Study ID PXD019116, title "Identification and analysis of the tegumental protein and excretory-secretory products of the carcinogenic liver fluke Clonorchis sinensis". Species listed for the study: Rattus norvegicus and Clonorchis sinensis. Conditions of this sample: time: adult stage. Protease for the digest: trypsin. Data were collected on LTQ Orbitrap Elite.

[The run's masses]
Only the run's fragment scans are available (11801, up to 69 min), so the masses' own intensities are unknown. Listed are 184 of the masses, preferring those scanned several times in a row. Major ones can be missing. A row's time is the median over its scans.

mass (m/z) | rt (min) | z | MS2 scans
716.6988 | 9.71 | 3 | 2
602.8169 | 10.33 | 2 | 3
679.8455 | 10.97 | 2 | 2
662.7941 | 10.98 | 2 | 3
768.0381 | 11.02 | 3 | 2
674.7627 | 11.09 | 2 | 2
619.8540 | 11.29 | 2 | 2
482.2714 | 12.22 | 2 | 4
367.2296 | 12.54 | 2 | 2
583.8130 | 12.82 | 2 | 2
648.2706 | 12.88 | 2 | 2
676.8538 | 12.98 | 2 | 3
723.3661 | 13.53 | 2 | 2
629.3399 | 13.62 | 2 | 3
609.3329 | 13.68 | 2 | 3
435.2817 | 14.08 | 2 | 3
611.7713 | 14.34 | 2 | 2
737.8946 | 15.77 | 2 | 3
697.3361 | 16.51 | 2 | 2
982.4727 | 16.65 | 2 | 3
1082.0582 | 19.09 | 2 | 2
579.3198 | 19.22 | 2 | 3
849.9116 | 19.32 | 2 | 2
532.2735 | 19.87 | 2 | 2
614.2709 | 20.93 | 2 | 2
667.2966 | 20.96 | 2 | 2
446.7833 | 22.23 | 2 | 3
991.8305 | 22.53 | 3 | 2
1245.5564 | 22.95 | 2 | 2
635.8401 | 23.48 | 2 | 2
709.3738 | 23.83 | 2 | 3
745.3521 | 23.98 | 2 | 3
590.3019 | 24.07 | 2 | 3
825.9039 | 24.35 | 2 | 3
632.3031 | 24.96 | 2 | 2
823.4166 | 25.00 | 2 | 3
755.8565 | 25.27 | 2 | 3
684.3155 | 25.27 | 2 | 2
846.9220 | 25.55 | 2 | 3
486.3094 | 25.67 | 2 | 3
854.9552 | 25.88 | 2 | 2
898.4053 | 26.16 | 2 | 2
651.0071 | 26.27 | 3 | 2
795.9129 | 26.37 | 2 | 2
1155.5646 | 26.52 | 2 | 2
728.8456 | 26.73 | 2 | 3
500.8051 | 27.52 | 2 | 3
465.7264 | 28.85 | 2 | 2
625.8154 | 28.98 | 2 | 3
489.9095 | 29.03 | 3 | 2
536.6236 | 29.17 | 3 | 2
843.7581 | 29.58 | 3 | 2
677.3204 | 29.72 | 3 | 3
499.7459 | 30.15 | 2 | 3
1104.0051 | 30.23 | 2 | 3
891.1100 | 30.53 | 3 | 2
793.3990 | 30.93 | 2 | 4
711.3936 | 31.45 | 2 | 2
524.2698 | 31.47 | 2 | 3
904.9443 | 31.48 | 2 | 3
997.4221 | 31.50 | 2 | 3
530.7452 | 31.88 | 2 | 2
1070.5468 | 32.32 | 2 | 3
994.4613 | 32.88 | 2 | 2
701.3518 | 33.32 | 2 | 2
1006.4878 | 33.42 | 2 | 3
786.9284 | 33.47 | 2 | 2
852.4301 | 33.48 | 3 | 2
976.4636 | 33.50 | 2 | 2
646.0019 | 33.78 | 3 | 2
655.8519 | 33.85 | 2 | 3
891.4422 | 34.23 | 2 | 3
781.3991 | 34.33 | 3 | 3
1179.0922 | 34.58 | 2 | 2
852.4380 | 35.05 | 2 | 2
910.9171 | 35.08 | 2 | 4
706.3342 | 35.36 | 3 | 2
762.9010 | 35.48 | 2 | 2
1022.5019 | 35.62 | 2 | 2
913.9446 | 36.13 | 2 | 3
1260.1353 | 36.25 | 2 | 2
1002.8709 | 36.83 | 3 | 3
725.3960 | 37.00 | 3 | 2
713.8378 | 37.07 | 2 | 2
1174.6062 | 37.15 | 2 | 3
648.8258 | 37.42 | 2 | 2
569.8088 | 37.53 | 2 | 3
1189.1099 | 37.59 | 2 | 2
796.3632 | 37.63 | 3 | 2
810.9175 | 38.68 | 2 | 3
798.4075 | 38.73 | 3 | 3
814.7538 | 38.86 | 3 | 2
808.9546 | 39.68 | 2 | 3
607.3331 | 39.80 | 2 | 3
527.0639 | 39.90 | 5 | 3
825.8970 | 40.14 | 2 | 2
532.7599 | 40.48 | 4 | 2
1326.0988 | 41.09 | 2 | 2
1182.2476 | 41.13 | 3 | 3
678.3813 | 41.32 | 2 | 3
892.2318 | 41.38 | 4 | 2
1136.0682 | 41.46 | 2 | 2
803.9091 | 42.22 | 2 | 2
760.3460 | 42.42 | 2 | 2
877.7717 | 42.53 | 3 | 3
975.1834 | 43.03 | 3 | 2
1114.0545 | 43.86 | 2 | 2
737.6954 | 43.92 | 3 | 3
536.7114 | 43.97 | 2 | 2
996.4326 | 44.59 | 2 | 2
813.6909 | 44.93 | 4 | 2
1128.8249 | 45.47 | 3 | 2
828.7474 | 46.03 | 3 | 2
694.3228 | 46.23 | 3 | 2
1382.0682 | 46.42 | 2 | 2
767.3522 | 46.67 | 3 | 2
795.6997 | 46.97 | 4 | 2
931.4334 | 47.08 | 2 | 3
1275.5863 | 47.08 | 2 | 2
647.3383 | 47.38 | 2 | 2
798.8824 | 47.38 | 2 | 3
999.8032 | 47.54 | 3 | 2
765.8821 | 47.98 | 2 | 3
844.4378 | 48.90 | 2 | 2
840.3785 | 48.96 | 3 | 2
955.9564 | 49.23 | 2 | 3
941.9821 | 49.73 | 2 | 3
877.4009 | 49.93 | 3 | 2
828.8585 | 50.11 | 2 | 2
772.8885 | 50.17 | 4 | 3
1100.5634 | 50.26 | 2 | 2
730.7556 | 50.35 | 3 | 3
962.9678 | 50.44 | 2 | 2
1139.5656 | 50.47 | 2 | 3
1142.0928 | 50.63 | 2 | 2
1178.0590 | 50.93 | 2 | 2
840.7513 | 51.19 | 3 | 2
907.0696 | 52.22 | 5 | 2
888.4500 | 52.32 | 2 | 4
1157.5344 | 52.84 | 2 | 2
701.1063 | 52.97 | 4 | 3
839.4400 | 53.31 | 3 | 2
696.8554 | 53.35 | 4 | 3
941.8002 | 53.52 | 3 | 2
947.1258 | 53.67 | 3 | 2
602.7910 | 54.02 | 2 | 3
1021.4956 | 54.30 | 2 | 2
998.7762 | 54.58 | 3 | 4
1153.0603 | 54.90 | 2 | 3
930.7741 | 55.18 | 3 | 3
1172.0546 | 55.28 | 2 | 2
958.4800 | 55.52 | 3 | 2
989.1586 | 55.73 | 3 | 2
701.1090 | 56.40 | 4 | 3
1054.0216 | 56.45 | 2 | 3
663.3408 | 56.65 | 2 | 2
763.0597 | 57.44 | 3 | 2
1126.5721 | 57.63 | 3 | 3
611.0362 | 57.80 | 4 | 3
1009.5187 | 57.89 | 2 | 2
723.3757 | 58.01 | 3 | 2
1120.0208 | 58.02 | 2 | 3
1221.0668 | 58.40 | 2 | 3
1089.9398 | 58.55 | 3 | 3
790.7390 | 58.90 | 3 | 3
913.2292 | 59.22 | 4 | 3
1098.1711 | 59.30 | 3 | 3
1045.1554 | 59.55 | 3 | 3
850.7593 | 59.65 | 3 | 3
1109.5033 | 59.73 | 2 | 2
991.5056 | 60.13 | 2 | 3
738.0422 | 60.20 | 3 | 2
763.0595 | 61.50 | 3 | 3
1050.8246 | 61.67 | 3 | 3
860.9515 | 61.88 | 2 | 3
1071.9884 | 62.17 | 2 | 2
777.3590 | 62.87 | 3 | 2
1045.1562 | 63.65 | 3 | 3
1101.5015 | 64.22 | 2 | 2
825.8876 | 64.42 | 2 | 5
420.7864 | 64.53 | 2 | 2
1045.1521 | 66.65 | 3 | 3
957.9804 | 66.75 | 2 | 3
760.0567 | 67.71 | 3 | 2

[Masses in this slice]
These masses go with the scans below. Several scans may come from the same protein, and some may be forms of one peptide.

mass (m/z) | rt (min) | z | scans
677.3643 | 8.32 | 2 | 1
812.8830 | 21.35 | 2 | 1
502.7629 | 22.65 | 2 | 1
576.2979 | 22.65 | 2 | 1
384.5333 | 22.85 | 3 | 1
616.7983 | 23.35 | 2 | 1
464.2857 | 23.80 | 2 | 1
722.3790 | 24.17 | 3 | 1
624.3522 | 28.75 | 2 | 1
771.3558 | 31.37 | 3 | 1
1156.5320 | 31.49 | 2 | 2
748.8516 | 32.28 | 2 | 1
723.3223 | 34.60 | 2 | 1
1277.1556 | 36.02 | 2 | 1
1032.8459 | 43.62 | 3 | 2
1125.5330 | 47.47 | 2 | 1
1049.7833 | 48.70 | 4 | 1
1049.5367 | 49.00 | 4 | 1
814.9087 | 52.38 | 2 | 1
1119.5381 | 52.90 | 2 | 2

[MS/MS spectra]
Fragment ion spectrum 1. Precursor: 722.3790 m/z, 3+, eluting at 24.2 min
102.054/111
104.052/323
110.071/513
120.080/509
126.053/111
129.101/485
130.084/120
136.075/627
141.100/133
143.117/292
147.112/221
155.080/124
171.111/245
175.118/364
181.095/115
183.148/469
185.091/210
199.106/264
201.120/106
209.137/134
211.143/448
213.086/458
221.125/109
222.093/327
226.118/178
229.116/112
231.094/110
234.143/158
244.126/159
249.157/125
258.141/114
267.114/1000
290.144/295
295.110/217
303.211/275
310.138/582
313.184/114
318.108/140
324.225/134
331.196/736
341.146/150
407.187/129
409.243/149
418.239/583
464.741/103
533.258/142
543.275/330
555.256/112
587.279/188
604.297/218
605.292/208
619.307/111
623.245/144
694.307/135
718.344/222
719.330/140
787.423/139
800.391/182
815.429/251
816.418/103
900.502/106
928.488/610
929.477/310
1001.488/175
Matched peaks:
* 147.112 = y(1) +K
* 303.211 = y(2) +R
* 418.239 = y(3) +D
* 533.258 = y(4) +D
* 604.297 = y(5) +A
* 718.344 = y(6) +N
* 928.488 = y(8) +PL
* 464.741 = y(8)++
* 619.307 = y(11)++ +PPD
* 244.126 = b(2) +KD
* 407.187 = b(3) +Y
* 605.292 = b(5) +PT
* 815.429 = b(7) +PL
* 129.101 = y(1)-H2O
* 130.084 = y(1)-NH3
* 226.118 = b(2)-H2O
* 587.279 = b(5)-H2O
* 1001.488 = b(18)-NH3++
* 787.423 = a(7)
* 310.138 = int. PPD
* 324.225 = int. PLI
* 409.243 = int. PTPL
* 136.075 = imm(Y)
Matches:
1. KDYPTPLIPPDPLNADDRK	almost certain

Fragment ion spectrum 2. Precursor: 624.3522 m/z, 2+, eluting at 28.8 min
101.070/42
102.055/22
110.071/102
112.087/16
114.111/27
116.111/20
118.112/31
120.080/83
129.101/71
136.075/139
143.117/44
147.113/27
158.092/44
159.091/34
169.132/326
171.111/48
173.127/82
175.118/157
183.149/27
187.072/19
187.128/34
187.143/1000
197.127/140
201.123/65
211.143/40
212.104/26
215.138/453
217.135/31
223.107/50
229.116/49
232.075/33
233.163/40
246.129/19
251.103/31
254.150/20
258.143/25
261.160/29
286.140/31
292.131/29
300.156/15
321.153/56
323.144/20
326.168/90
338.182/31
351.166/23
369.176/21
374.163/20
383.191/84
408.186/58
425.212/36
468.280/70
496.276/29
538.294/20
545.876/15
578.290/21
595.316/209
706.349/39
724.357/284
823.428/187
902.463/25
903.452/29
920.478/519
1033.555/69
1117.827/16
Matched peaks:
* 175.118 = y(1) +R
* 338.182 = y(2) +Y
* 425.212 = y(3) +S
* 538.294 = y(4) +L
* 595.316 = y(5) +G
* 724.357 = y(6) +E
* 823.428 = y(7) +V
* 920.478 = y(8) +P
* 1033.555 = y(9) +L
* 215.138 = b(2) +TL
* 158.092 = y(1)-NH3
* 321.153 = y(2)-NH3
* 408.186 = y(3)-NH3
* 578.290 = y(5)-NH3
* 706.349 = y(6)-H2O
* 902.463 = y(8)-H2O
* 903.452 = y(8)-NH3
* 197.127 = b(2)-H2O
* 187.143 = a(2)
* 143.117 = int. GL-CO
* 171.111 = int. GL
* 173.127 = int. LS-CO
* 183.149 = int. LP-CO
* 187.072 = int. EG
* 201.123 = int. LS
* 211.143 = int. LP
* 223.107 = int. SY-CO
* 229.116 = int. VE
* 251.103 = int. SY
* 258.143 = int. GLS
* 286.140 = int. VEG
* 300.156 = int. EGL
* 326.168 = int. PVE
* 383.191 = int. PVEG
* 496.276 = int. PVEGL
* 102.055 = imm(E)
* 112.087 = imm(R-NH3)
* 136.075 = imm(Y)
Matches:
1. TLLPVEGLSYR	almost certain

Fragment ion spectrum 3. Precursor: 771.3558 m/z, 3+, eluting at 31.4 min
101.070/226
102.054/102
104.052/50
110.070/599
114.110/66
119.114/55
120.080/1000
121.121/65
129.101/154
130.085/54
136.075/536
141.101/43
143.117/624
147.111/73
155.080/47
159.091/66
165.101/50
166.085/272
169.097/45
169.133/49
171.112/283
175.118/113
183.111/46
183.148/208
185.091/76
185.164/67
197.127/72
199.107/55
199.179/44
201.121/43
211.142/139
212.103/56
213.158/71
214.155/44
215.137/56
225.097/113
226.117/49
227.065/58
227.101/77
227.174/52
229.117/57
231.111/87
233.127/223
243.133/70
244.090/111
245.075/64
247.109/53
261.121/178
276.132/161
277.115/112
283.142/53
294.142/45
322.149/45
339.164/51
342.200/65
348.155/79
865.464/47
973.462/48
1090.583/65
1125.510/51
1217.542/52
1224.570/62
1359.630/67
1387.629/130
Matched peaks:
* 166.085 = y(1) +F
* 294.142 = y(2) +Q
* 171.112 = b(2) +AV
* 1125.510 = b(10)
* 1224.570 = b(11) +V
* 1387.629 = b(12) +Y
* 276.132 = y(2)-H2O
* 277.115 = y(2)-NH3
* 143.117 = a(2)
* 141.101 = int. PA-CO
* 169.097 = int. PA
* 185.091 = int. SP
* 201.121 = int. VE-CO
* 225.097 = int. HS
* 226.117 = int. QP
* 227.065 = int. ED-H2O
* 229.117 = int. VE
* 233.127 = int. PY-CO
* 244.090 = int. DQ
* 245.075 = int. ED
* 261.121 = int. PY
* 322.149 = int. HSP
* 348.155 = int. SPY
* 101.070 = imm(Q)
* 102.054 = imm(E)
* 110.070 = imm(H)
* 120.080 = imm(F)
* 136.075 = imm(Y)
Matches:
1. AVEDQPAREEVYHSPYFQF	highly likely

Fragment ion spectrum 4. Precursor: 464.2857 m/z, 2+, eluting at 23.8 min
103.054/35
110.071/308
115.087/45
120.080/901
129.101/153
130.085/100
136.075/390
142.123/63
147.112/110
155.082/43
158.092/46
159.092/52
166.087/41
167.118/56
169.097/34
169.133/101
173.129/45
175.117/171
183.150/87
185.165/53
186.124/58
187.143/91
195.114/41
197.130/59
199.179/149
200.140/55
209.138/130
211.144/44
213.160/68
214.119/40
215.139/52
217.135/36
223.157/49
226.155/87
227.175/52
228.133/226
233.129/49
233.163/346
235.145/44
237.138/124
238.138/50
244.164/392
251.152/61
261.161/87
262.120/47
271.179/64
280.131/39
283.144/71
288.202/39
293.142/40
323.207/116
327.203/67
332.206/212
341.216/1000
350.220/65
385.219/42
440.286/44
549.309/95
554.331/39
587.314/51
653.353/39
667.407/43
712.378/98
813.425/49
Matched peaks:
* 147.112 = y(1) +K
* 244.164 = y(2) +P
* 341.216 = y(3) +P
* 440.286 = y(4) +V
* 554.331 = y(5) +N
* 667.407 = y(6) +I
* 261.161 = b(2) +FL
* 129.101 = y(1)-H2O
* 130.085 = y(1)-NH3
* 226.155 = y(2)-H2O
* 323.207 = y(3)-H2O
* 233.163 = a(2)
* 186.124 = int. NV-CO
* 199.179 = int. LI-CO
* 200.140 = int. IN-CO
* 214.119 = int. NV
* 227.175 = int. LI
* 228.133 = int. IN
* 327.203 = int. INV
* 120.080 = imm(F)
Matches:
1. FLINVPPK	almost certain

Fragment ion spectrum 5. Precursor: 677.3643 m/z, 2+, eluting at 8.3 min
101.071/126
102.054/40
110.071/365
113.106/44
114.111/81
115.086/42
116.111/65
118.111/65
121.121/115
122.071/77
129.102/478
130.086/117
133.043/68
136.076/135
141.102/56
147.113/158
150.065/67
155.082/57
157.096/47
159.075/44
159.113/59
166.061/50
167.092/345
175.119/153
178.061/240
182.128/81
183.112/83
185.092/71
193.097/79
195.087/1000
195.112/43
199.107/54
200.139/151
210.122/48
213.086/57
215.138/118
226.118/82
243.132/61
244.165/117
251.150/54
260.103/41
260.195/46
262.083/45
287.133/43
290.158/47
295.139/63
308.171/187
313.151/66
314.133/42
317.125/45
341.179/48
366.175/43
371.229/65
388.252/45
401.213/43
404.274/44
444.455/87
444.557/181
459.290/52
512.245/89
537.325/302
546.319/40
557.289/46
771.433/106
Matched peaks:
* 147.113 = y(1) +K
* 260.195 = y(2) +L
* 388.252 = y(3) +Q
* 459.290 = y(4) +A
* 546.319 = y(5) +S
* 771.433 = y(8) +PGA
* 195.087 = b(2) +GH
* 308.171 = b(3) +L
* 129.102 = y(1)-H2O
* 130.086 = y(1)-NH3
* 371.229 = y(3)-NH3
* 290.158 = b(3)-H2O
* 167.092 = a(2)
* 226.118 = int. PGA
* 287.133 = int. SAQ
* 313.151 = int. SPGA
* 512.245 = int. PGASAQ
* 101.071 = imm(Q)
* 110.071 = imm(H)
Matches:
1. GHLTSSPGASAQLK	highly likely

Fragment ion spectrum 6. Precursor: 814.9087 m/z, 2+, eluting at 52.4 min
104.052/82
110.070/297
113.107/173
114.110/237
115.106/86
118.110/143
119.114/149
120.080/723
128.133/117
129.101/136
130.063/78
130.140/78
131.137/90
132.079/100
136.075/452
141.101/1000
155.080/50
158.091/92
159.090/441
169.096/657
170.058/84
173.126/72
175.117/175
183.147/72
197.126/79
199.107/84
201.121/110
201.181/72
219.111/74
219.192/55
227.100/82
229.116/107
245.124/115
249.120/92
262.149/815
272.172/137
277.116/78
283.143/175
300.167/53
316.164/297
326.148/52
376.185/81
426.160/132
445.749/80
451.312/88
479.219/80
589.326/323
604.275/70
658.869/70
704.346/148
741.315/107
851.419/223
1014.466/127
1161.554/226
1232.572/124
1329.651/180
Matched peaks:
* 175.117 = y(1) +R
* 262.149 = y(2) +S
* 589.326 = y(5) +IVD
* 704.346 = y(6) +D
* 851.419 = y(7) +F
* 1014.466 = y(8) +Y
* 1161.554 = y(9) +F
* 1232.572 = y(10) +A
* 1329.651 = y(11) +P
* 300.167 = b(2) +IW
* 158.091 = y(1)-NH3
* 245.124 = y(2)-NH3
* 272.172 = a(2)
* 141.101 = int. PA-CO
* 169.096 = int. PA
* 201.121 = int. DI-CO
* 219.111 = int. AF
* 229.116 = int. DI
* 316.164 = int. PAF
* 376.185 = int. FDI
* 426.160 = int. YFD
* 741.315 = int. PAFYFD
* 120.080 = imm(F)
* 136.075 = imm(Y)
* 159.090 = imm(W)
Matches:
1. IWPAFYFDIVDSR	almost certain

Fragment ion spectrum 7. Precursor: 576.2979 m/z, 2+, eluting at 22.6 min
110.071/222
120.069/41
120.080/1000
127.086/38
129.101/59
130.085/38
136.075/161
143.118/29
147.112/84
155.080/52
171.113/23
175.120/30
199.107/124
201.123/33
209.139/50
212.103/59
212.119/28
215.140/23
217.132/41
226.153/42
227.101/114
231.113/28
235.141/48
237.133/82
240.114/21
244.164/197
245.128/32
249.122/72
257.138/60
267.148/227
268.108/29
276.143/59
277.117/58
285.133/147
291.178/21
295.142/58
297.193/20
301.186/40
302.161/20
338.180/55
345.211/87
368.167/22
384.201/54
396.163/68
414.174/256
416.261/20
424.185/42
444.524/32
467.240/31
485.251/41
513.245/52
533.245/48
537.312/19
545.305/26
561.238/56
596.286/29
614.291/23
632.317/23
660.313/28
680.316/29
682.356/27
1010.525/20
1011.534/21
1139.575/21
Matched peaks:
* 147.112 = y(1) +K
* 244.164 = y(2) +P
* 345.211 = y(3) +T
* 295.142 = b(2) +FF
* 424.185 = b(3) +E
* 129.101 = y(1)-H2O
* 130.085 = y(1)-NH3
* 226.153 = y(2)-H2O
* 267.148 = a(2)
* 171.113 = int. TP-CO
* 199.107 = int. TP
* 201.123 = int. VT
* 209.139 = int. HV-CO
* 237.133 = int. HV
* 249.122 = int. FE-CO
* 257.138 = int. FH-CO
* 277.117 = int. FE
* 285.133 = int. FH
* 338.180 = int. HVT
* 384.201 = int. FHV
* 396.163 = int. EFH-H2O
* 414.174 = int. EFH
* 485.251 = int. FHVT
* 513.245 = int. EFHV
* 561.238 = int. FEFH
* 110.071 = imm(H)
* 120.080 = imm(F)
Matches:
1. FFEFHVTPK	almost certain

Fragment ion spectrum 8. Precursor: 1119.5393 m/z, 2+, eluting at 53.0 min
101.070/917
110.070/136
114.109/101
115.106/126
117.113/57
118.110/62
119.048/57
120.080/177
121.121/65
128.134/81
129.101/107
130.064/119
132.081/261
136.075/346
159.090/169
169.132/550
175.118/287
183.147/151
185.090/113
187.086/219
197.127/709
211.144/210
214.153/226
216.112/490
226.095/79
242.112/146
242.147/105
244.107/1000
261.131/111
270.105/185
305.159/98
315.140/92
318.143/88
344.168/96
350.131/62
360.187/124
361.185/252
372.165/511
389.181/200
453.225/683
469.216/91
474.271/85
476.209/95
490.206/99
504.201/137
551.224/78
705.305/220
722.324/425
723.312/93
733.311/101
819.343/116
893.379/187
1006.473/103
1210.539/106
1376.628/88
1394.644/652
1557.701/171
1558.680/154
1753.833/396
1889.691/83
Matched peaks:
* 175.118 = y(1) +R
* 453.225 = y(3) +MF
* 722.324 = y(6) +PGD
* 1006.473 = y(9) +IGN
* 1394.644 = y(13)
* 1557.701 = y(14) +Y
* 1753.833 = y(16) +PV
* 244.107 = b(2) +GW
* 372.165 = b(3) +Q
* 305.159 = y(2)-NH3
* 551.224 = y(4)-NH3
* 705.305 = y(6)-NH3
* 819.343 = y(7)-NH3
* 1376.628 = y(13)-H2O
* 226.095 = b(2)-H2O
* 216.112 = a(2)
* 344.168 = a(3)
* 169.132 = int. PV-CO
* 183.147 = int. LP-CO
* 185.090 = int. PS
* 197.127 = int. PV
* 211.144 = int. LP
* 214.153 = int. QL-CO
* 242.112 = int. PSG
* 242.147 = int. QL
* 270.105 = int. PGD
* 360.187 = int. PVY
* 389.181 = int. PSGF
* 101.070 = imm(Q)
* 120.080 = imm(F)
* 136.075 = imm(Y)
* 159.090 = imm(W)
Matches:
1. GWQLPVYPSGFIGNPGDMFR	almost certain

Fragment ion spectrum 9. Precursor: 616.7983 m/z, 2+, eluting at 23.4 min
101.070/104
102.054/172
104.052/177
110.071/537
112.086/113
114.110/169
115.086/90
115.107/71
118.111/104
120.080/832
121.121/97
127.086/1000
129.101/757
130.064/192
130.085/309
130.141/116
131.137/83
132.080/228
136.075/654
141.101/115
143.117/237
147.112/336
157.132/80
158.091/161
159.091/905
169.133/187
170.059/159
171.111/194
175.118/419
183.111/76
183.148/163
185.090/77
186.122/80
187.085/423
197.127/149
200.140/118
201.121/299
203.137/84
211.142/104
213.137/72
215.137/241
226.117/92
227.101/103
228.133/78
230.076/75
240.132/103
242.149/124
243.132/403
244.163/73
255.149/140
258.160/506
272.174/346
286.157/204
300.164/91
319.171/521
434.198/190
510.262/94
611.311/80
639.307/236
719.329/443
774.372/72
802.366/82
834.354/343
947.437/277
Matched peaks:
* 175.118 = y(1) +R
* 319.171 = y(3) +SG
* 434.198 = y(4) +D
* 719.329 = y(7) +GLD
* 834.354 = y(8) +D
* 947.437 = y(9) +I
* 158.091 = y(1)-NH3
* 258.160 = a(2)
* 112.086 = imm(R-NH3)
* 159.091 = imm(W)
Matches:
1. VWIDGLDDSGR	almost certain

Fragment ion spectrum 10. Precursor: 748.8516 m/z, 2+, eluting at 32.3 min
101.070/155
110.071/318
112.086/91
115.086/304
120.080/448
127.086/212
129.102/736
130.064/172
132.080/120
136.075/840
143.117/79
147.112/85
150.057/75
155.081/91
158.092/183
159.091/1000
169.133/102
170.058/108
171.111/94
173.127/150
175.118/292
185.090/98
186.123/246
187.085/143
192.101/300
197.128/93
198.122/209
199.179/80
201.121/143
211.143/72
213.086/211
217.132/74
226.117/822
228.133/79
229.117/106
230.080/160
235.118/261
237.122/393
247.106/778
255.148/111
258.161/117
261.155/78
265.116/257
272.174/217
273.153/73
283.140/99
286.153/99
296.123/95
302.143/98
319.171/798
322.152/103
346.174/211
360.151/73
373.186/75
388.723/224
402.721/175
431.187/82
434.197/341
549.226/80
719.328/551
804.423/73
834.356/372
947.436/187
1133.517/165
Against scan 9, this peptide measures about 264.11 Da heavier. Shared peaks include that scan's y(1), y(3), y(4), y(7), y(8) and y(9).
Matched peaks:
* 175.118 = y(1) +R
* 319.171 = y(3) +SG
* 434.197 = y(4) +D
* 549.226 = y(5) +D
* 719.328 = y(7) +GL
* 834.356 = y(8) +D
* 947.436 = y(9) +I
* 1133.517 = y(10) +W
* 265.116 = b(2) +YT
* 158.092 = y(1)-NH3
* 302.143 = y(3)-NH3
* 247.106 = b(2)-H2O
* 346.174 = b(3)-H2O
* 237.122 = a(2)
* 143.117 = int. GL-CO
* 171.111 = int. GL
* 173.127 = int. TV-CO
* 201.121 = int. TV
* 229.117 = int. ID
* 258.161 = int. VW-CO
* 286.153 = int. VW
* 112.086 = imm(R-NH3)
* 136.075 = imm(Y)
* 159.091 = imm(W)
Matches:
1. YTVWIDGLDDSGR	almost certain

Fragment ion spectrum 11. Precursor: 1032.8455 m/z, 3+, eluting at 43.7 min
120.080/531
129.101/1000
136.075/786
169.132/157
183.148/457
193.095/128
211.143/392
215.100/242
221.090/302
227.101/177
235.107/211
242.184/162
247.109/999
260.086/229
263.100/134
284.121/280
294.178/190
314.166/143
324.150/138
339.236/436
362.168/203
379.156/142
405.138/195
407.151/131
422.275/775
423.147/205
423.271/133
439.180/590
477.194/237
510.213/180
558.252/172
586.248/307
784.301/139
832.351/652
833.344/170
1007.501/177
Matched peaks:
* 247.109 = y(2) +PM
* 832.351 = y(7)
* 221.090 = b(2) +YG
* 423.147 = b(4) +SD
* 784.301 = b(7) +FVD
* 405.138 = b(4)-H2O
* 193.095 = a(2)
* 260.086 = int. GSD
* 284.121 = int. PGE
* 294.178 = int. PPV
* 314.166 = int. VDV
* 324.150 = int. PEP
* 339.236 = int. PLK
* 362.168 = int. DFV
* 407.151 = int. GSDF
* 422.275 = int. PPVK
* 439.180 = int. PPED
* 477.194 = int. DFVD
* 510.213 = int. PGEPE
* 586.248 = int. PPEDF
* 120.080 = imm(F)
* 136.075 = imm(Y)
Matches:
1. YGSDFVDVIPLKPGEPEPPVKPPEDFPM	about even

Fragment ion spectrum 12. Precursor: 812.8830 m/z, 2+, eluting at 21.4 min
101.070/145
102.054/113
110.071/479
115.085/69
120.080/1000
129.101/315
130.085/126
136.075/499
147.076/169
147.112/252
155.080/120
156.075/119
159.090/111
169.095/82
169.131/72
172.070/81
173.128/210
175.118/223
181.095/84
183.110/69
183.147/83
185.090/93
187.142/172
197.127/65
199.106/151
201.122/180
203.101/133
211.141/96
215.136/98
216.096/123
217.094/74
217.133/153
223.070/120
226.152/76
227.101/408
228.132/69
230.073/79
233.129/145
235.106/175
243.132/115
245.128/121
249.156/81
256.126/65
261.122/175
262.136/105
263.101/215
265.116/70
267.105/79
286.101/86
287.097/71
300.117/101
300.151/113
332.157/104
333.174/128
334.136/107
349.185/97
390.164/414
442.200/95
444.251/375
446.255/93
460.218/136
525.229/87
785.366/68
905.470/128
Matched peaks:
* 147.112 = y(1) +K
* 262.136 = y(2) +D
* 333.174 = y(3) +A
* 446.255 = y(4) +L
* 905.470 = y(8)
* 263.101 = b(2) +FD
* 129.101 = y(1)-H2O
* 130.085 = y(1)-NH3
* 235.106 = a(2)
* 256.126 = int. SAP
* 287.097 = int. DNG
* 300.151 = int. LAD
* 332.157 = int. PFS
* 460.218 = int. PFSQ
* 101.070 = imm(Q)
* 120.080 = imm(F)
Matches:
1. FDNGQSAPFSQLADK	highly likely

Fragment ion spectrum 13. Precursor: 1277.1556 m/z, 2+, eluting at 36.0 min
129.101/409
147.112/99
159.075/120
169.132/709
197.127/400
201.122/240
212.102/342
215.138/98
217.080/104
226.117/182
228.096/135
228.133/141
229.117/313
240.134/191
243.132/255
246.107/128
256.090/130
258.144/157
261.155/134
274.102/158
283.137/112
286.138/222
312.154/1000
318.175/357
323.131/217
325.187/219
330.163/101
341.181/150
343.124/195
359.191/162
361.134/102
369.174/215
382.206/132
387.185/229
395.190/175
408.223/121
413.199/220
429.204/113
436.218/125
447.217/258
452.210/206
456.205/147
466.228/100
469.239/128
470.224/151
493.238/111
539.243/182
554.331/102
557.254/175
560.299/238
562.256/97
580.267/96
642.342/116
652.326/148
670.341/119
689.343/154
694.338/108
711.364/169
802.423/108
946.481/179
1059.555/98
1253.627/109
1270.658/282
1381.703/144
Matched peaks:
* 147.112 = y(1) +K
* 261.155 = y(2) +N
* 318.175 = y(3) +G
* 447.217 = y(4) +E
* 560.299 = y(5) +L
* 689.343 = y(6) +E
* 802.423 = y(7) +L
* 946.481 = y(9) +GS
* 1059.555 = y(10) +L
* 1270.658 = y(12) +PN
* 229.117 = b(2) +LD
* 286.138 = b(3) +G
* 387.185 = b(4) +T
* 129.101 = y(1)-H2O
* 429.204 = y(4)-H2O
* 1253.627 = y(12)-NH3
* 1381.703 = y(13)-NH3
* 369.174 = b(4)-H2O
* 466.228 = b(5)-H2O
* 201.122 = a(2)
* 258.144 = a(3)
* 359.191 = a(4)
* 228.096 = int. TGS-H2O
* 246.107 = int. TGS
* 256.090 = int. DGT-H2O
* 274.102 = int. DGT
* 312.154 = int. PVD
* 325.187 = int. VQP
* 330.163 = int. SLE
* 361.134 = int. DTGS
* 382.206 = int. PNLG
* 413.199 = int. TPVD
* 469.239 = int. PNLGS
* 470.224 = int. PVDTG
* 557.254 = int. PVDTGS
Matches:
1. LDGTPVDTGSLVQPNLGSLELEGNK	almost certain

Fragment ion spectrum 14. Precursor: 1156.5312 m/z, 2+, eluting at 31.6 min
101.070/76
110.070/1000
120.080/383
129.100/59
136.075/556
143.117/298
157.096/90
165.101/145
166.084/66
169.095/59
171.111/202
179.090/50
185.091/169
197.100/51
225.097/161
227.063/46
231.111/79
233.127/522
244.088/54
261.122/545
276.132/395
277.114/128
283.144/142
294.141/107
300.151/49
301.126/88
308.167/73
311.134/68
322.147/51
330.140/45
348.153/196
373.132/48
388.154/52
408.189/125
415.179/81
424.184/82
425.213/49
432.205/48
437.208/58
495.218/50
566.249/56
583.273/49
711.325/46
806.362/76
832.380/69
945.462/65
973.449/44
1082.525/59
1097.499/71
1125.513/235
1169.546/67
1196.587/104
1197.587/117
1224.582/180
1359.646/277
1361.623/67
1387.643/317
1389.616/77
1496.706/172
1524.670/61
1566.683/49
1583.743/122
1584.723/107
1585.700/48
Same neutral mass as scan 3, in a different charge state and at about the same time. The peaks in common include that scan's b(2), b(10), b(11), b(12), y(1) and y(2).
Matched peaks:
* 166.084 = y(1) +F
* 294.141 = y(2) +Q
* 171.111 = b(2) +AV
* 300.151 = b(3) +E
* 415.179 = b(4) +D
* 711.325 = b(7) +QPA
* 1125.513 = b(10) +REE
* 1224.582 = b(11) +V
* 1387.643 = b(12) +Y
* 1524.670 = b(13) +H
* 806.362 = b(14)++ +S
* 276.132 = y(2)-H2O
* 277.114 = y(2)-NH3
* 424.184 = y(3)-NH3
* 1169.546 = y(9)-H2O
* 1583.743 = y(12)-H2O
* 1584.723 = y(12)-NH3
* 143.117 = a(2)
* 1196.587 = a(11)
* 1359.646 = a(12)
* 1496.706 = a(13)
* 157.096 = int. SP-CO
* 169.095 = int. PA
* 185.091 = int. SP
* 197.100 = int. HS-CO
* 225.097 = int. HS
* 233.127 = int. PY-CO
* 261.122 = int. PY
* 283.144 = int. YF-CO
* 301.126 = int. YH
* 311.134 = int. YF
* 322.147 = int. HSP
* 330.140 = int. SPY-H2O
* 348.153 = int. SPY
* 373.132 = int. EDQ
* 408.189 = int. PYF
* 495.218 = int. SPYF
* 101.070 = imm(Q)
* 110.070 = imm(H)
* 120.080 = imm(F)
* 136.075 = imm(Y)
* 1197.587 = a(11) iso1
Matches:
1. AVEDQPAREEVYHSPYFQF	almost certain

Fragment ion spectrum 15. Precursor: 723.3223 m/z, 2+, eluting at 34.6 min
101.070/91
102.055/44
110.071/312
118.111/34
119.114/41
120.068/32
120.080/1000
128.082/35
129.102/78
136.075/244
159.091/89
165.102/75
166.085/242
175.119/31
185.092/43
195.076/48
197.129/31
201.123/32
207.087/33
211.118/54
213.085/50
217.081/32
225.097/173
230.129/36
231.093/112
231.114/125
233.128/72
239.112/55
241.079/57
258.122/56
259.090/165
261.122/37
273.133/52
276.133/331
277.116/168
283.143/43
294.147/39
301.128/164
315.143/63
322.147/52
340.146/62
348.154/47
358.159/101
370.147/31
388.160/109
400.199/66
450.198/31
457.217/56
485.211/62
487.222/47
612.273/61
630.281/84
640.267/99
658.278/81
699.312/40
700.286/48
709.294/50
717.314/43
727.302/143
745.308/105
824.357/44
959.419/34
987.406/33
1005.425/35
Relative to scan 3, this peptide measures about 866.42 Da lighter. The peaks in common include that scan's y(1) and y(2). Moved by the same mass: scan 3's b(10) to 259.090 (b(2) here), b(11) to 358.159 (b(3) here).
Matched peaks:
* 166.085 = y(1) +F
* 294.147 = y(2) +Q
* 259.090 = b(2) +EE
* 358.159 = b(3) +V
* 658.278 = b(5) +YH
* 745.308 = b(6) +S
* 1005.425 = b(8) +PY
* 276.133 = y(2)-H2O
* 277.116 = y(2)-NH3
* 241.079 = b(2)-H2O
* 340.146 = b(3)-H2O
* 640.267 = b(5)-H2O
* 727.302 = b(6)-H2O
* 824.357 = b(7)-H2O
* 987.406 = b(8)-H2O
* 102.055 = a(1)
* 231.093 = a(2)
* 630.281 = a(5)
* 717.314 = a(6)
* 185.092 = int. SP
* 207.087 = int. HS-H2O
* 225.097 = int. HS
* 233.128 = int. PY-CO
* 261.122 = int. PY
* 273.133 = int. YH-CO
* 301.128 = int. YH
* 322.147 = int. HSP
* 348.154 = int. SPY
* 370.147 = int. YHS-H2O
* 388.160 = int. YHS
* 400.199 = int. VYH
* 485.211 = int. YHSP
* 101.070 = imm(Q)
* 110.071 = imm(H)
* 120.080 = imm(F)
* 136.075 = imm(Y)
Matches:
1. EEVYHSPYFQF	almost certain

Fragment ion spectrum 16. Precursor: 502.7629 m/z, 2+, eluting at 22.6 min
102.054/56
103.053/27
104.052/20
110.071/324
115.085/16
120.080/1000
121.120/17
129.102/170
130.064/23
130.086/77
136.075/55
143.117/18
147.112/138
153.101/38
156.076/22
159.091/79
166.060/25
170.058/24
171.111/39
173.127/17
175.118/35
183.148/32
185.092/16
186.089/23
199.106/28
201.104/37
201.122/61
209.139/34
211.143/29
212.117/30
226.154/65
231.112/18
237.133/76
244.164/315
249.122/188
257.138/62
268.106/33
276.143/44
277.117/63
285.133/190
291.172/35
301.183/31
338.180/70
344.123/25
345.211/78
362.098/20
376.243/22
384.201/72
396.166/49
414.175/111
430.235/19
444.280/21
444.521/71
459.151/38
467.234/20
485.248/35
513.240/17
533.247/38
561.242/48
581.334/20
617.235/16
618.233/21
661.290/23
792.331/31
Against scan 7, this peptide measures about 147.07 Da lighter. The peaks in common include scan 7's y(1), y(2) and y(3). Moved by the same mass: scan 7's b(3) to 277.117 (b(2) here).
Matched peaks:
* 147.112 = y(1) +K
* 244.164 = y(2) +P
* 345.211 = y(3) +T
* 444.280 = y(4) +V
* 581.334 = y(5) +H
* 291.172 = y(5)++
* 277.117 = b(2) +FE
* 561.242 = b(4) +FH
* 129.102 = y(1)-H2O
* 130.086 = y(1)-NH3
* 226.154 = y(2)-H2O
* 249.122 = a(2)
* 533.247 = a(4)
* 171.111 = int. TP-CO
* 173.127 = int. VT-CO
* 199.106 = int. TP
* 201.122 = int. VT
* 209.139 = int. HV-CO
* 237.133 = int. HV
* 257.138 = int. FH-CO
* 285.133 = int. FH
* 338.180 = int. HVT
* 384.201 = int. FHV
* 396.166 = int. EFH-H2O
* 414.175 = int. EFH
* 485.248 = int. FHVT
* 513.240 = int. EFHV
* 102.054 = imm(E)
* 110.071 = imm(H)
* 120.080 = imm(F)
Matches:
1. FEFHVTPK	almost certain

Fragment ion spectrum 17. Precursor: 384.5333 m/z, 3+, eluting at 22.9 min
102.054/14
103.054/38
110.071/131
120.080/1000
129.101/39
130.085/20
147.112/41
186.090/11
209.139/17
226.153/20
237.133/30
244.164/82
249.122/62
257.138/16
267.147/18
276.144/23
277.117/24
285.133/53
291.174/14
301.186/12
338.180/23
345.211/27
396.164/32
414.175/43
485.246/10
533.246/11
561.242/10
Same neutral mass as scan 7, in a different charge state and at about the same time. Shared peaks include that scan's y(1), y(2) and y(3).
Matched peaks:
* 147.112 = y(1) +K
* 244.164 = y(2) +P
* 345.211 = y(3) +T
* 291.174 = y(5)++ +HV
* 129.101 = y(1)-H2O
* 130.085 = y(1)-NH3
* 226.153 = y(2)-H2O
* 267.147 = a(2)
* 209.139 = int. HV-CO
* 237.133 = int. HV
* 249.122 = int. FE-CO
* 257.138 = int. FH-CO
* 277.117 = int. FE
* 285.133 = int. FH
* 338.180 = int. HVT
* 396.164 = int. EFH-H2O
* 414.175 = int. EFH
* 561.242 = int. FEFH
* 102.054 = imm(E)
* 110.071 = imm(H)
* 120.080 = imm(F)
Matches:
1. FFEFHVTPK	highly likely

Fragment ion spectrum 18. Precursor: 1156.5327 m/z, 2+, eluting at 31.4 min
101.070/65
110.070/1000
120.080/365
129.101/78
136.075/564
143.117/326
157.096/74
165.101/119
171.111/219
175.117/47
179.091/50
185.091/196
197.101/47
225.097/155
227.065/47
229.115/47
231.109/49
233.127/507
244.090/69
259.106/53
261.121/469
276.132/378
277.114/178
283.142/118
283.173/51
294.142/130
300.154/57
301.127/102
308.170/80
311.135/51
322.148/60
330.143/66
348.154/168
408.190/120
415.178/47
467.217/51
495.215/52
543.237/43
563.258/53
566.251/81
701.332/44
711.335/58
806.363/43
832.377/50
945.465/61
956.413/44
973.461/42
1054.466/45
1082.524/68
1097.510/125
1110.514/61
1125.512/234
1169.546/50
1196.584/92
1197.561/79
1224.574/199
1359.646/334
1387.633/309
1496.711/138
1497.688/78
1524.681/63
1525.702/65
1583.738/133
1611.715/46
The same precursor as scan 14 and at about the same time. The peaks in common include that scan's b(4), b(7), b(10), b(11), b(12), b(13), b(14)++ and y(2).
Matched peaks:
* 294.142 = y(2) +QF
* 701.332 = y(5) +PYF
* 171.111 = b(2) +AV
* 300.154 = b(3) +E
* 415.178 = b(4) +D
* 543.237 = b(5) +Q
* 711.335 = b(7) +PA
* 1125.512 = b(10) +REE
* 563.258 = b(10)++
* 1224.574 = b(11) +V
* 1387.633 = b(12) +Y
* 1524.681 = b(13) +H
* 1611.715 = b(14) +S
* 806.363 = b(14)++
* 276.132 = y(2)-H2O
* 277.114 = y(2)-NH3
* 1169.546 = y(9)-H2O
* 1583.738 = y(12)-H2O
* 143.117 = a(2)
* 1097.510 = a(10)
* 1196.584 = a(11)
* 1359.646 = a(12)
* 157.096 = int. SP-CO
* 185.091 = int. SP
* 197.101 = int. HS-CO
* 225.097 = int. HS
* 229.115 = int. VE
* 233.127 = int. PY-CO
* 244.090 = int. DQ
* 261.121 = int. PY
* 283.142 = int. YF-CO
* 301.127 = int. YH
* 311.135 = int. YF
* 322.148 = int. HSP
* 330.143 = int. SPY-H2O
* 348.154 = int. SPY
* 408.190 = int. PYF
* 101.070 = imm(Q)
* 110.070 = imm(H)
* 120.080 = imm(F)
* 136.075 = imm(Y)
Matches:
1. AVEDQPAREEVYHSPYFQF	almost certain

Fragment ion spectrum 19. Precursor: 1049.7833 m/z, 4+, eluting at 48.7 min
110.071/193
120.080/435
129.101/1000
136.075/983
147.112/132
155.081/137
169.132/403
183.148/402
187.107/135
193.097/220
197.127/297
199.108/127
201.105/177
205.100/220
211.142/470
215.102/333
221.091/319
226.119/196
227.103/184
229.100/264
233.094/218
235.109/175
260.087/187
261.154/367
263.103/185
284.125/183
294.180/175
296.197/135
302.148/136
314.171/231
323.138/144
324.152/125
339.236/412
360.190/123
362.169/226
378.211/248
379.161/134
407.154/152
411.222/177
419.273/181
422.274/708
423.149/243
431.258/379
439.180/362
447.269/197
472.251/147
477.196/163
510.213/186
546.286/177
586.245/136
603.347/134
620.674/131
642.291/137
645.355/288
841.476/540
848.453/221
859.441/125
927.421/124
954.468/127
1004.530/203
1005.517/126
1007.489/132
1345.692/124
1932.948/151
Matched peaks:
* 147.112 = y(1) +K
* 261.154 = y(2) +N
* 431.258 = y(4) +GL
* 546.286 = y(5) +D
* 645.355 = y(6) +V
* 841.476 = y(8) +PV
* 1004.530 = y(9) +Y
* 1345.692 = y(12) +PMI
* 954.468 = y(26)+++
* 221.091 = b(2) +YG
* 423.149 = b(4) +SD
* 129.101 = y(1)-H2O
* 314.171 = y(6)-H2O++
* 193.097 = a(2)
* 260.087 = int. GSD
* 284.125 = int. PGE
* 294.180 = int. PPV
* 296.197 = int. PVV
* 324.152 = int. PEP
* 339.236 = int. PLK
* 360.190 = int. YPV
* 362.169 = int. DFV
* 407.154 = int. GSDF
* 411.222 = int. PVVD
* 422.274 = int. PPVK
* 439.180 = int. PPED
* 477.196 = int. DFVD
* 510.213 = int. PGEPE
* 586.245 = int. PPEDF
* 120.080 = imm(F)
* 136.075 = imm(Y)
Matches:
1. YGSDFVDVIPLKPGEPEPPVKPPEDFPMIYPVVDGLNK picked at isotope +1	highly likely

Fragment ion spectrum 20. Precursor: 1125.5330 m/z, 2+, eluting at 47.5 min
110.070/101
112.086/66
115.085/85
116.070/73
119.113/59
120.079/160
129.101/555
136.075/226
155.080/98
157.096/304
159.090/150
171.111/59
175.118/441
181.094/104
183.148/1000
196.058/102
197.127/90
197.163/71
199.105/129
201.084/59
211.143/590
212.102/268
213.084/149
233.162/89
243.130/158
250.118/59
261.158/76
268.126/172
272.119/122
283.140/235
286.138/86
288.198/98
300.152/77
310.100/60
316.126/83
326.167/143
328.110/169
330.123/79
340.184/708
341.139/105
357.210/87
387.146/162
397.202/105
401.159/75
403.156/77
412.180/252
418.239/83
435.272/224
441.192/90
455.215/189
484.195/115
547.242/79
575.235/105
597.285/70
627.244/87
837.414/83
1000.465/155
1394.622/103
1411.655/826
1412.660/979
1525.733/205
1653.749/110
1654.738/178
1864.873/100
Matched peaks:
* 175.118 = y(1) +R
* 288.198 = y(2) +I
* 435.272 = y(3) +F
* 837.414 = y(6) +SWE
* 1000.465 = y(7) +Y
* 1411.655 = y(11)
* 1653.749 = y(13) +EI
* 157.096 = b(2) +GV
* 272.119 = b(3) +D
* 387.146 = b(4) +D
* 484.195 = b(5) +P
* 597.285 = b(6) +I
* 418.239 = y(3)-NH3
* 1394.622 = y(11)-NH3
* 129.101 = a(2)
* 283.140 = int. PNA
* 326.167 = int. DPI
* 328.110 = int. DDP
* 330.123 = int. VDD
* 340.184 = int. PIE
* 403.156 = int. SWE
* 412.180 = int. PNAE
* 441.192 = int. DDPI
* 112.086 = imm(R-NH3)
* 120.079 = imm(F)
* 136.075 = imm(Y)
* 159.090 = imm(W)
* 1412.660 = y(11) iso1
* 1654.738 = y(13) iso1
Matches:
1. GVDDPIEIPNAEYSWEFIR	almost certain

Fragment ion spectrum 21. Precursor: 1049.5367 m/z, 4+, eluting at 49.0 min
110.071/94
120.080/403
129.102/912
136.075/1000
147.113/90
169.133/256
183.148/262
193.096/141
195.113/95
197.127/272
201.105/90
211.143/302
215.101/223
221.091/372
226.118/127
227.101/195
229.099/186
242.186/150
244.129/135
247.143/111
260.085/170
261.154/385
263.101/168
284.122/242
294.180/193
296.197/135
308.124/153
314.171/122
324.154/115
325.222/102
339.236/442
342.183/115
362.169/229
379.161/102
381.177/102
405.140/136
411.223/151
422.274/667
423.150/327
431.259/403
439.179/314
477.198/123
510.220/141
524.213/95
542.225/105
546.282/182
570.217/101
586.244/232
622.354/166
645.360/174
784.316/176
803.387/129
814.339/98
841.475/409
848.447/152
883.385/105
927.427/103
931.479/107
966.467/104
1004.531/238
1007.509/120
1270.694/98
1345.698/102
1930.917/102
Matched peaks:
* 147.113 = y(1) +K
* 261.154 = y(2) +N
* 431.259 = y(4) +GL
* 546.282 = y(5) +D
* 645.360 = y(6) +V
* 841.475 = y(8) +PV
* 1004.531 = y(9) +Y
* 1345.698 = y(12) +PMI
* 221.091 = b(2) +YG
* 308.124 = b(3) +S
* 423.150 = b(4) +D
* 570.217 = b(5) +F
* 784.316 = b(7) +VD
* 883.385 = b(8) +V
* 129.102 = y(1)-H2O
* 244.129 = y(2)-NH3
* 314.171 = y(6)-H2O++
* 405.140 = b(4)-H2O
* 193.096 = a(2)
* 542.225 = a(5)
* 260.085 = int. GSD
* 284.122 = int. PGE
* 294.180 = int. PPV
* 296.197 = int. PVV
* 324.154 = int. PEP
* 325.222 = int. PVK
* 339.236 = int. PLK
* 342.183 = int. PMI
* 362.169 = int. DFV
* 381.177 = int. PGEP
* 411.223 = int. PVVD
* 422.274 = int. PPVK
* 439.179 = int. PPED
* 477.198 = int. DFVD
* 510.220 = int. PGEPE
* 622.354 = int. PLKPGE
* 120.080 = imm(F)
* 136.075 = imm(Y)
Matches:
1. YGSDFVDVIPLKPGEPEPPVKPPEDFPMIYPVVDGLNK	highly likely

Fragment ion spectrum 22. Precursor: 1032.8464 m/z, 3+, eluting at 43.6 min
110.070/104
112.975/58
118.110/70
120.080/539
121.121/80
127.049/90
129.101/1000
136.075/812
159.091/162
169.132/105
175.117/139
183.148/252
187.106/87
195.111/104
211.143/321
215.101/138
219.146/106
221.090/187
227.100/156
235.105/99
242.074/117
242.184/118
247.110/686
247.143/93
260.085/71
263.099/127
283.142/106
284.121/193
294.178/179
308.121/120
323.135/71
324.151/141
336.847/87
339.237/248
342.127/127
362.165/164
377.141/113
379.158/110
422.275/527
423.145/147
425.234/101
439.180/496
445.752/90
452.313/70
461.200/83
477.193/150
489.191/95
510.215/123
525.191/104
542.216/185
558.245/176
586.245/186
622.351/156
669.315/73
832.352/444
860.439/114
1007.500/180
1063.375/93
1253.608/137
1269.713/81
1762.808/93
Relative to scan 21, this peptide measures about 1098.60 Da lighter. Shared peaks include that scan's b(2), b(3) and b(4).
Matched peaks:
* 247.110 = y(2) +PM
* 832.352 = y(7)
* 1253.608 = y(11)
* 1762.808 = y(16)
* 221.090 = b(2) +YG
* 308.121 = b(3) +S
* 423.145 = b(4) +D
* 242.074 = int. GSD-H2O
* 260.085 = int. GSD
* 284.121 = int. PGE
* 294.178 = int. PPV
* 324.151 = int. PEP
* 339.237 = int. PLK
* 342.127 = int. PED
* 362.165 = int. DFV
* 422.275 = int. PPVK
* 425.234 = int. DVIP
* 439.180 = int. PPED
* 477.193 = int. DFVD
* 489.191 = int. PEDF
* 510.215 = int. PGEPE
* 586.245 = int. PPEDF
* 622.351 = int. PLKPGE
* 120.080 = imm(F)
* 136.075 = imm(Y)
Matches:
1. YGSDFVDVIPLKPGEPEPPVKPPEDFPM	highly likely

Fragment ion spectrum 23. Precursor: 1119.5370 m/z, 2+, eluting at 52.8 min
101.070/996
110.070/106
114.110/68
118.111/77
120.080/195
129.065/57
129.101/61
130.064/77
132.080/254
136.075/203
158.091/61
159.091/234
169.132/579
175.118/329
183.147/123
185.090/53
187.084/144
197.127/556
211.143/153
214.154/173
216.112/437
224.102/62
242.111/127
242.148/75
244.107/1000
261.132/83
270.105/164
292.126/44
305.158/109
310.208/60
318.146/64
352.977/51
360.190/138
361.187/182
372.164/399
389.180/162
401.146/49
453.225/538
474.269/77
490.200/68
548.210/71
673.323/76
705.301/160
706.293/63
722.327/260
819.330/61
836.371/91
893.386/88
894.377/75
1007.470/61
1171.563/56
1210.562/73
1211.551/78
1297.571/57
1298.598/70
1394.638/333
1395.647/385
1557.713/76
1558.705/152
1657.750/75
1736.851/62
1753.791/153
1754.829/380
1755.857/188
Same precursor as scan 8 and at about the same time. Shared peaks include scan 8's b(2), b(3), y(1), y(3), y(6), y(13) and y(14).
Matched peaks:
* 175.118 = y(1) +R
* 453.225 = y(3) +MF
* 722.327 = y(6) +PGD
* 836.371 = y(7) +N
* 893.386 = y(8) +G
* 1210.562 = y(11) +GFI
* 1394.638 = y(13) +PS
* 1557.713 = y(14) +Y
* 244.107 = b(2) +GW
* 372.164 = b(3) +Q
* 158.091 = y(1)-NH3
* 305.158 = y(2)-NH3
* 705.301 = y(6)-NH3
* 819.330 = y(7)-NH3
* 216.112 = a(2)
* 169.132 = int. PV-CO
* 183.147 = int. LP-CO
* 185.090 = int. PS
* 197.127 = int. PV
* 211.143 = int. LP
* 214.154 = int. QL-CO
* 224.102 = int. PSG-H2O
* 242.111 = int. PSG
* 242.148 = int. QL
* 270.105 = int. PGD
* 292.126 = int. SGF
* 310.208 = int. LPV
* 360.190 = int. PVY
* 389.180 = int. PSGF
* 401.146 = int. PGDM
* 548.210 = int. PGDMF
* 101.070 = imm(Q)
* 120.080 = imm(F)
* 136.075 = imm(Y)
* 159.091 = imm(W)
* 1395.647 = y(13) iso1
Matches:
1. GWQLPVYPSGFIGNPGDMFR	almost certain

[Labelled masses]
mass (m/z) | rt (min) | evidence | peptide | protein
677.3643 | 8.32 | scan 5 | GHLTSSPGASAQLK | Basement membrane-specific heparan sulfate proteoglycan core protein (G7YN43)
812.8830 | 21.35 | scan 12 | FDNGQSAPFSQLADK | Basement membrane-specific heparan sulfate proteoglycan core protein (G7YN43)
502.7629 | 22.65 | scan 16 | FEFHVTPK | Basement membrane-specific heparan sulfate proteoglycan core protein (G7YN43)
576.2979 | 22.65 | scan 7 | FFEFHVTPK | Basement membrane-specific heparan sulfate proteoglycan core protein (G7YN43)
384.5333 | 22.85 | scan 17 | FFEFHVTPK | Basement membrane-specific heparan sulfate proteoglycan core protein (G7YN43)
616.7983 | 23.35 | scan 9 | VWIDGLDDSGR | Basement membrane-specific heparan sulfate proteoglycan core protein (G7YN43)
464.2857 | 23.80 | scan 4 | FLINVPPK | Basement membrane-specific heparan sulfate proteoglycan core protein (G7YN43)
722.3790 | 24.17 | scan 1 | KDYPTPLIPPDPLNADDRK | Basement membrane-specific heparan sulfate proteoglycan core protein (G7YN43)
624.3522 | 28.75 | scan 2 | TLLPVEGLSYR | Basement membrane-specific heparan sulfate proteoglycan core protein (G7YN43)
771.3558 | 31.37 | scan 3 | AVEDQPAREEVYHSPYFQF | Basement membrane-specific heparan sulfate proteoglycan core protein (G7YN43)
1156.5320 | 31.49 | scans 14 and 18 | AVEDQPAREEVYHSPYFQF | Basement membrane-specific heparan sulfate proteoglycan core protein (G7YN43)
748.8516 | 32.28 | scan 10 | YTVWIDGLDDSGR | Basement membrane-specific heparan sulfate proteoglycan core protein (G7YN43)
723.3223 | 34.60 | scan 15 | EEVYHSPYFQF | Basement membrane-specific heparan sulfate proteoglycan core protein (G7YN43)
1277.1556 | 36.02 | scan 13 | LDGTPVDTGSLVQPNLGSLELEGNK | Basement membrane-specific heparan sulfate proteoglycan core protein (G7YN43)
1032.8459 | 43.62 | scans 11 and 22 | YGSDFVDVIPLKPGEPEPPVKPPEDFPM | Basement membrane-specific heparan sulfate proteoglycan core protein (G7YN43)
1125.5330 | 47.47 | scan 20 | GVDDPIEIPNAEYSWEFIR | Basement membrane-specific heparan sulfate proteoglycan core protein (G7YN43)
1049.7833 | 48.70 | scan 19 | YGSDFVDVIPLKPGEPEPPVKPPEDFPMIYPVVDGLNK picked at isotope +1 | Basement membrane-specific heparan sulfate proteoglycan core protein (G7YN43)
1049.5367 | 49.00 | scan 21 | YGSDFVDVIPLKPGEPEPPVKPPEDFPMIYPVVDGLNK | Basement membrane-specific heparan sulfate proteoglycan core protein (G7YN43)
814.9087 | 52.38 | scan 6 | IWPAFYFDIVDSR | Basement membrane-specific heparan sulfate proteoglycan core protein (G7YN43)
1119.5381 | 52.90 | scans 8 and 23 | GWQLPVYPSGFIGNPGDMFR | Basement membrane-specific heparan sulfate proteoglycan core protein (G7YN43)

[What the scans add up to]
- Scans 1, 2, 3, 4, 5, 6, 7, 8, 9, 10, 12, 13, 14, 15, 16, 17, 18, 19, 20, 21, 22 and 23: 17 peptides of Basement membrane-specific heparan sulfate proteoglycan core protein (CLF_102536, G7YN43). These scans cover residues 3140-3183, 3207-3225, 3265-3278, 3376-3383, 3444-3463, 3561-3573, 3634-3652, 3684-3694, 3769-3777, 3801-3813, 3854-3868 and 3922-3959 of its 6814 residues. Scan 11 may belong here too.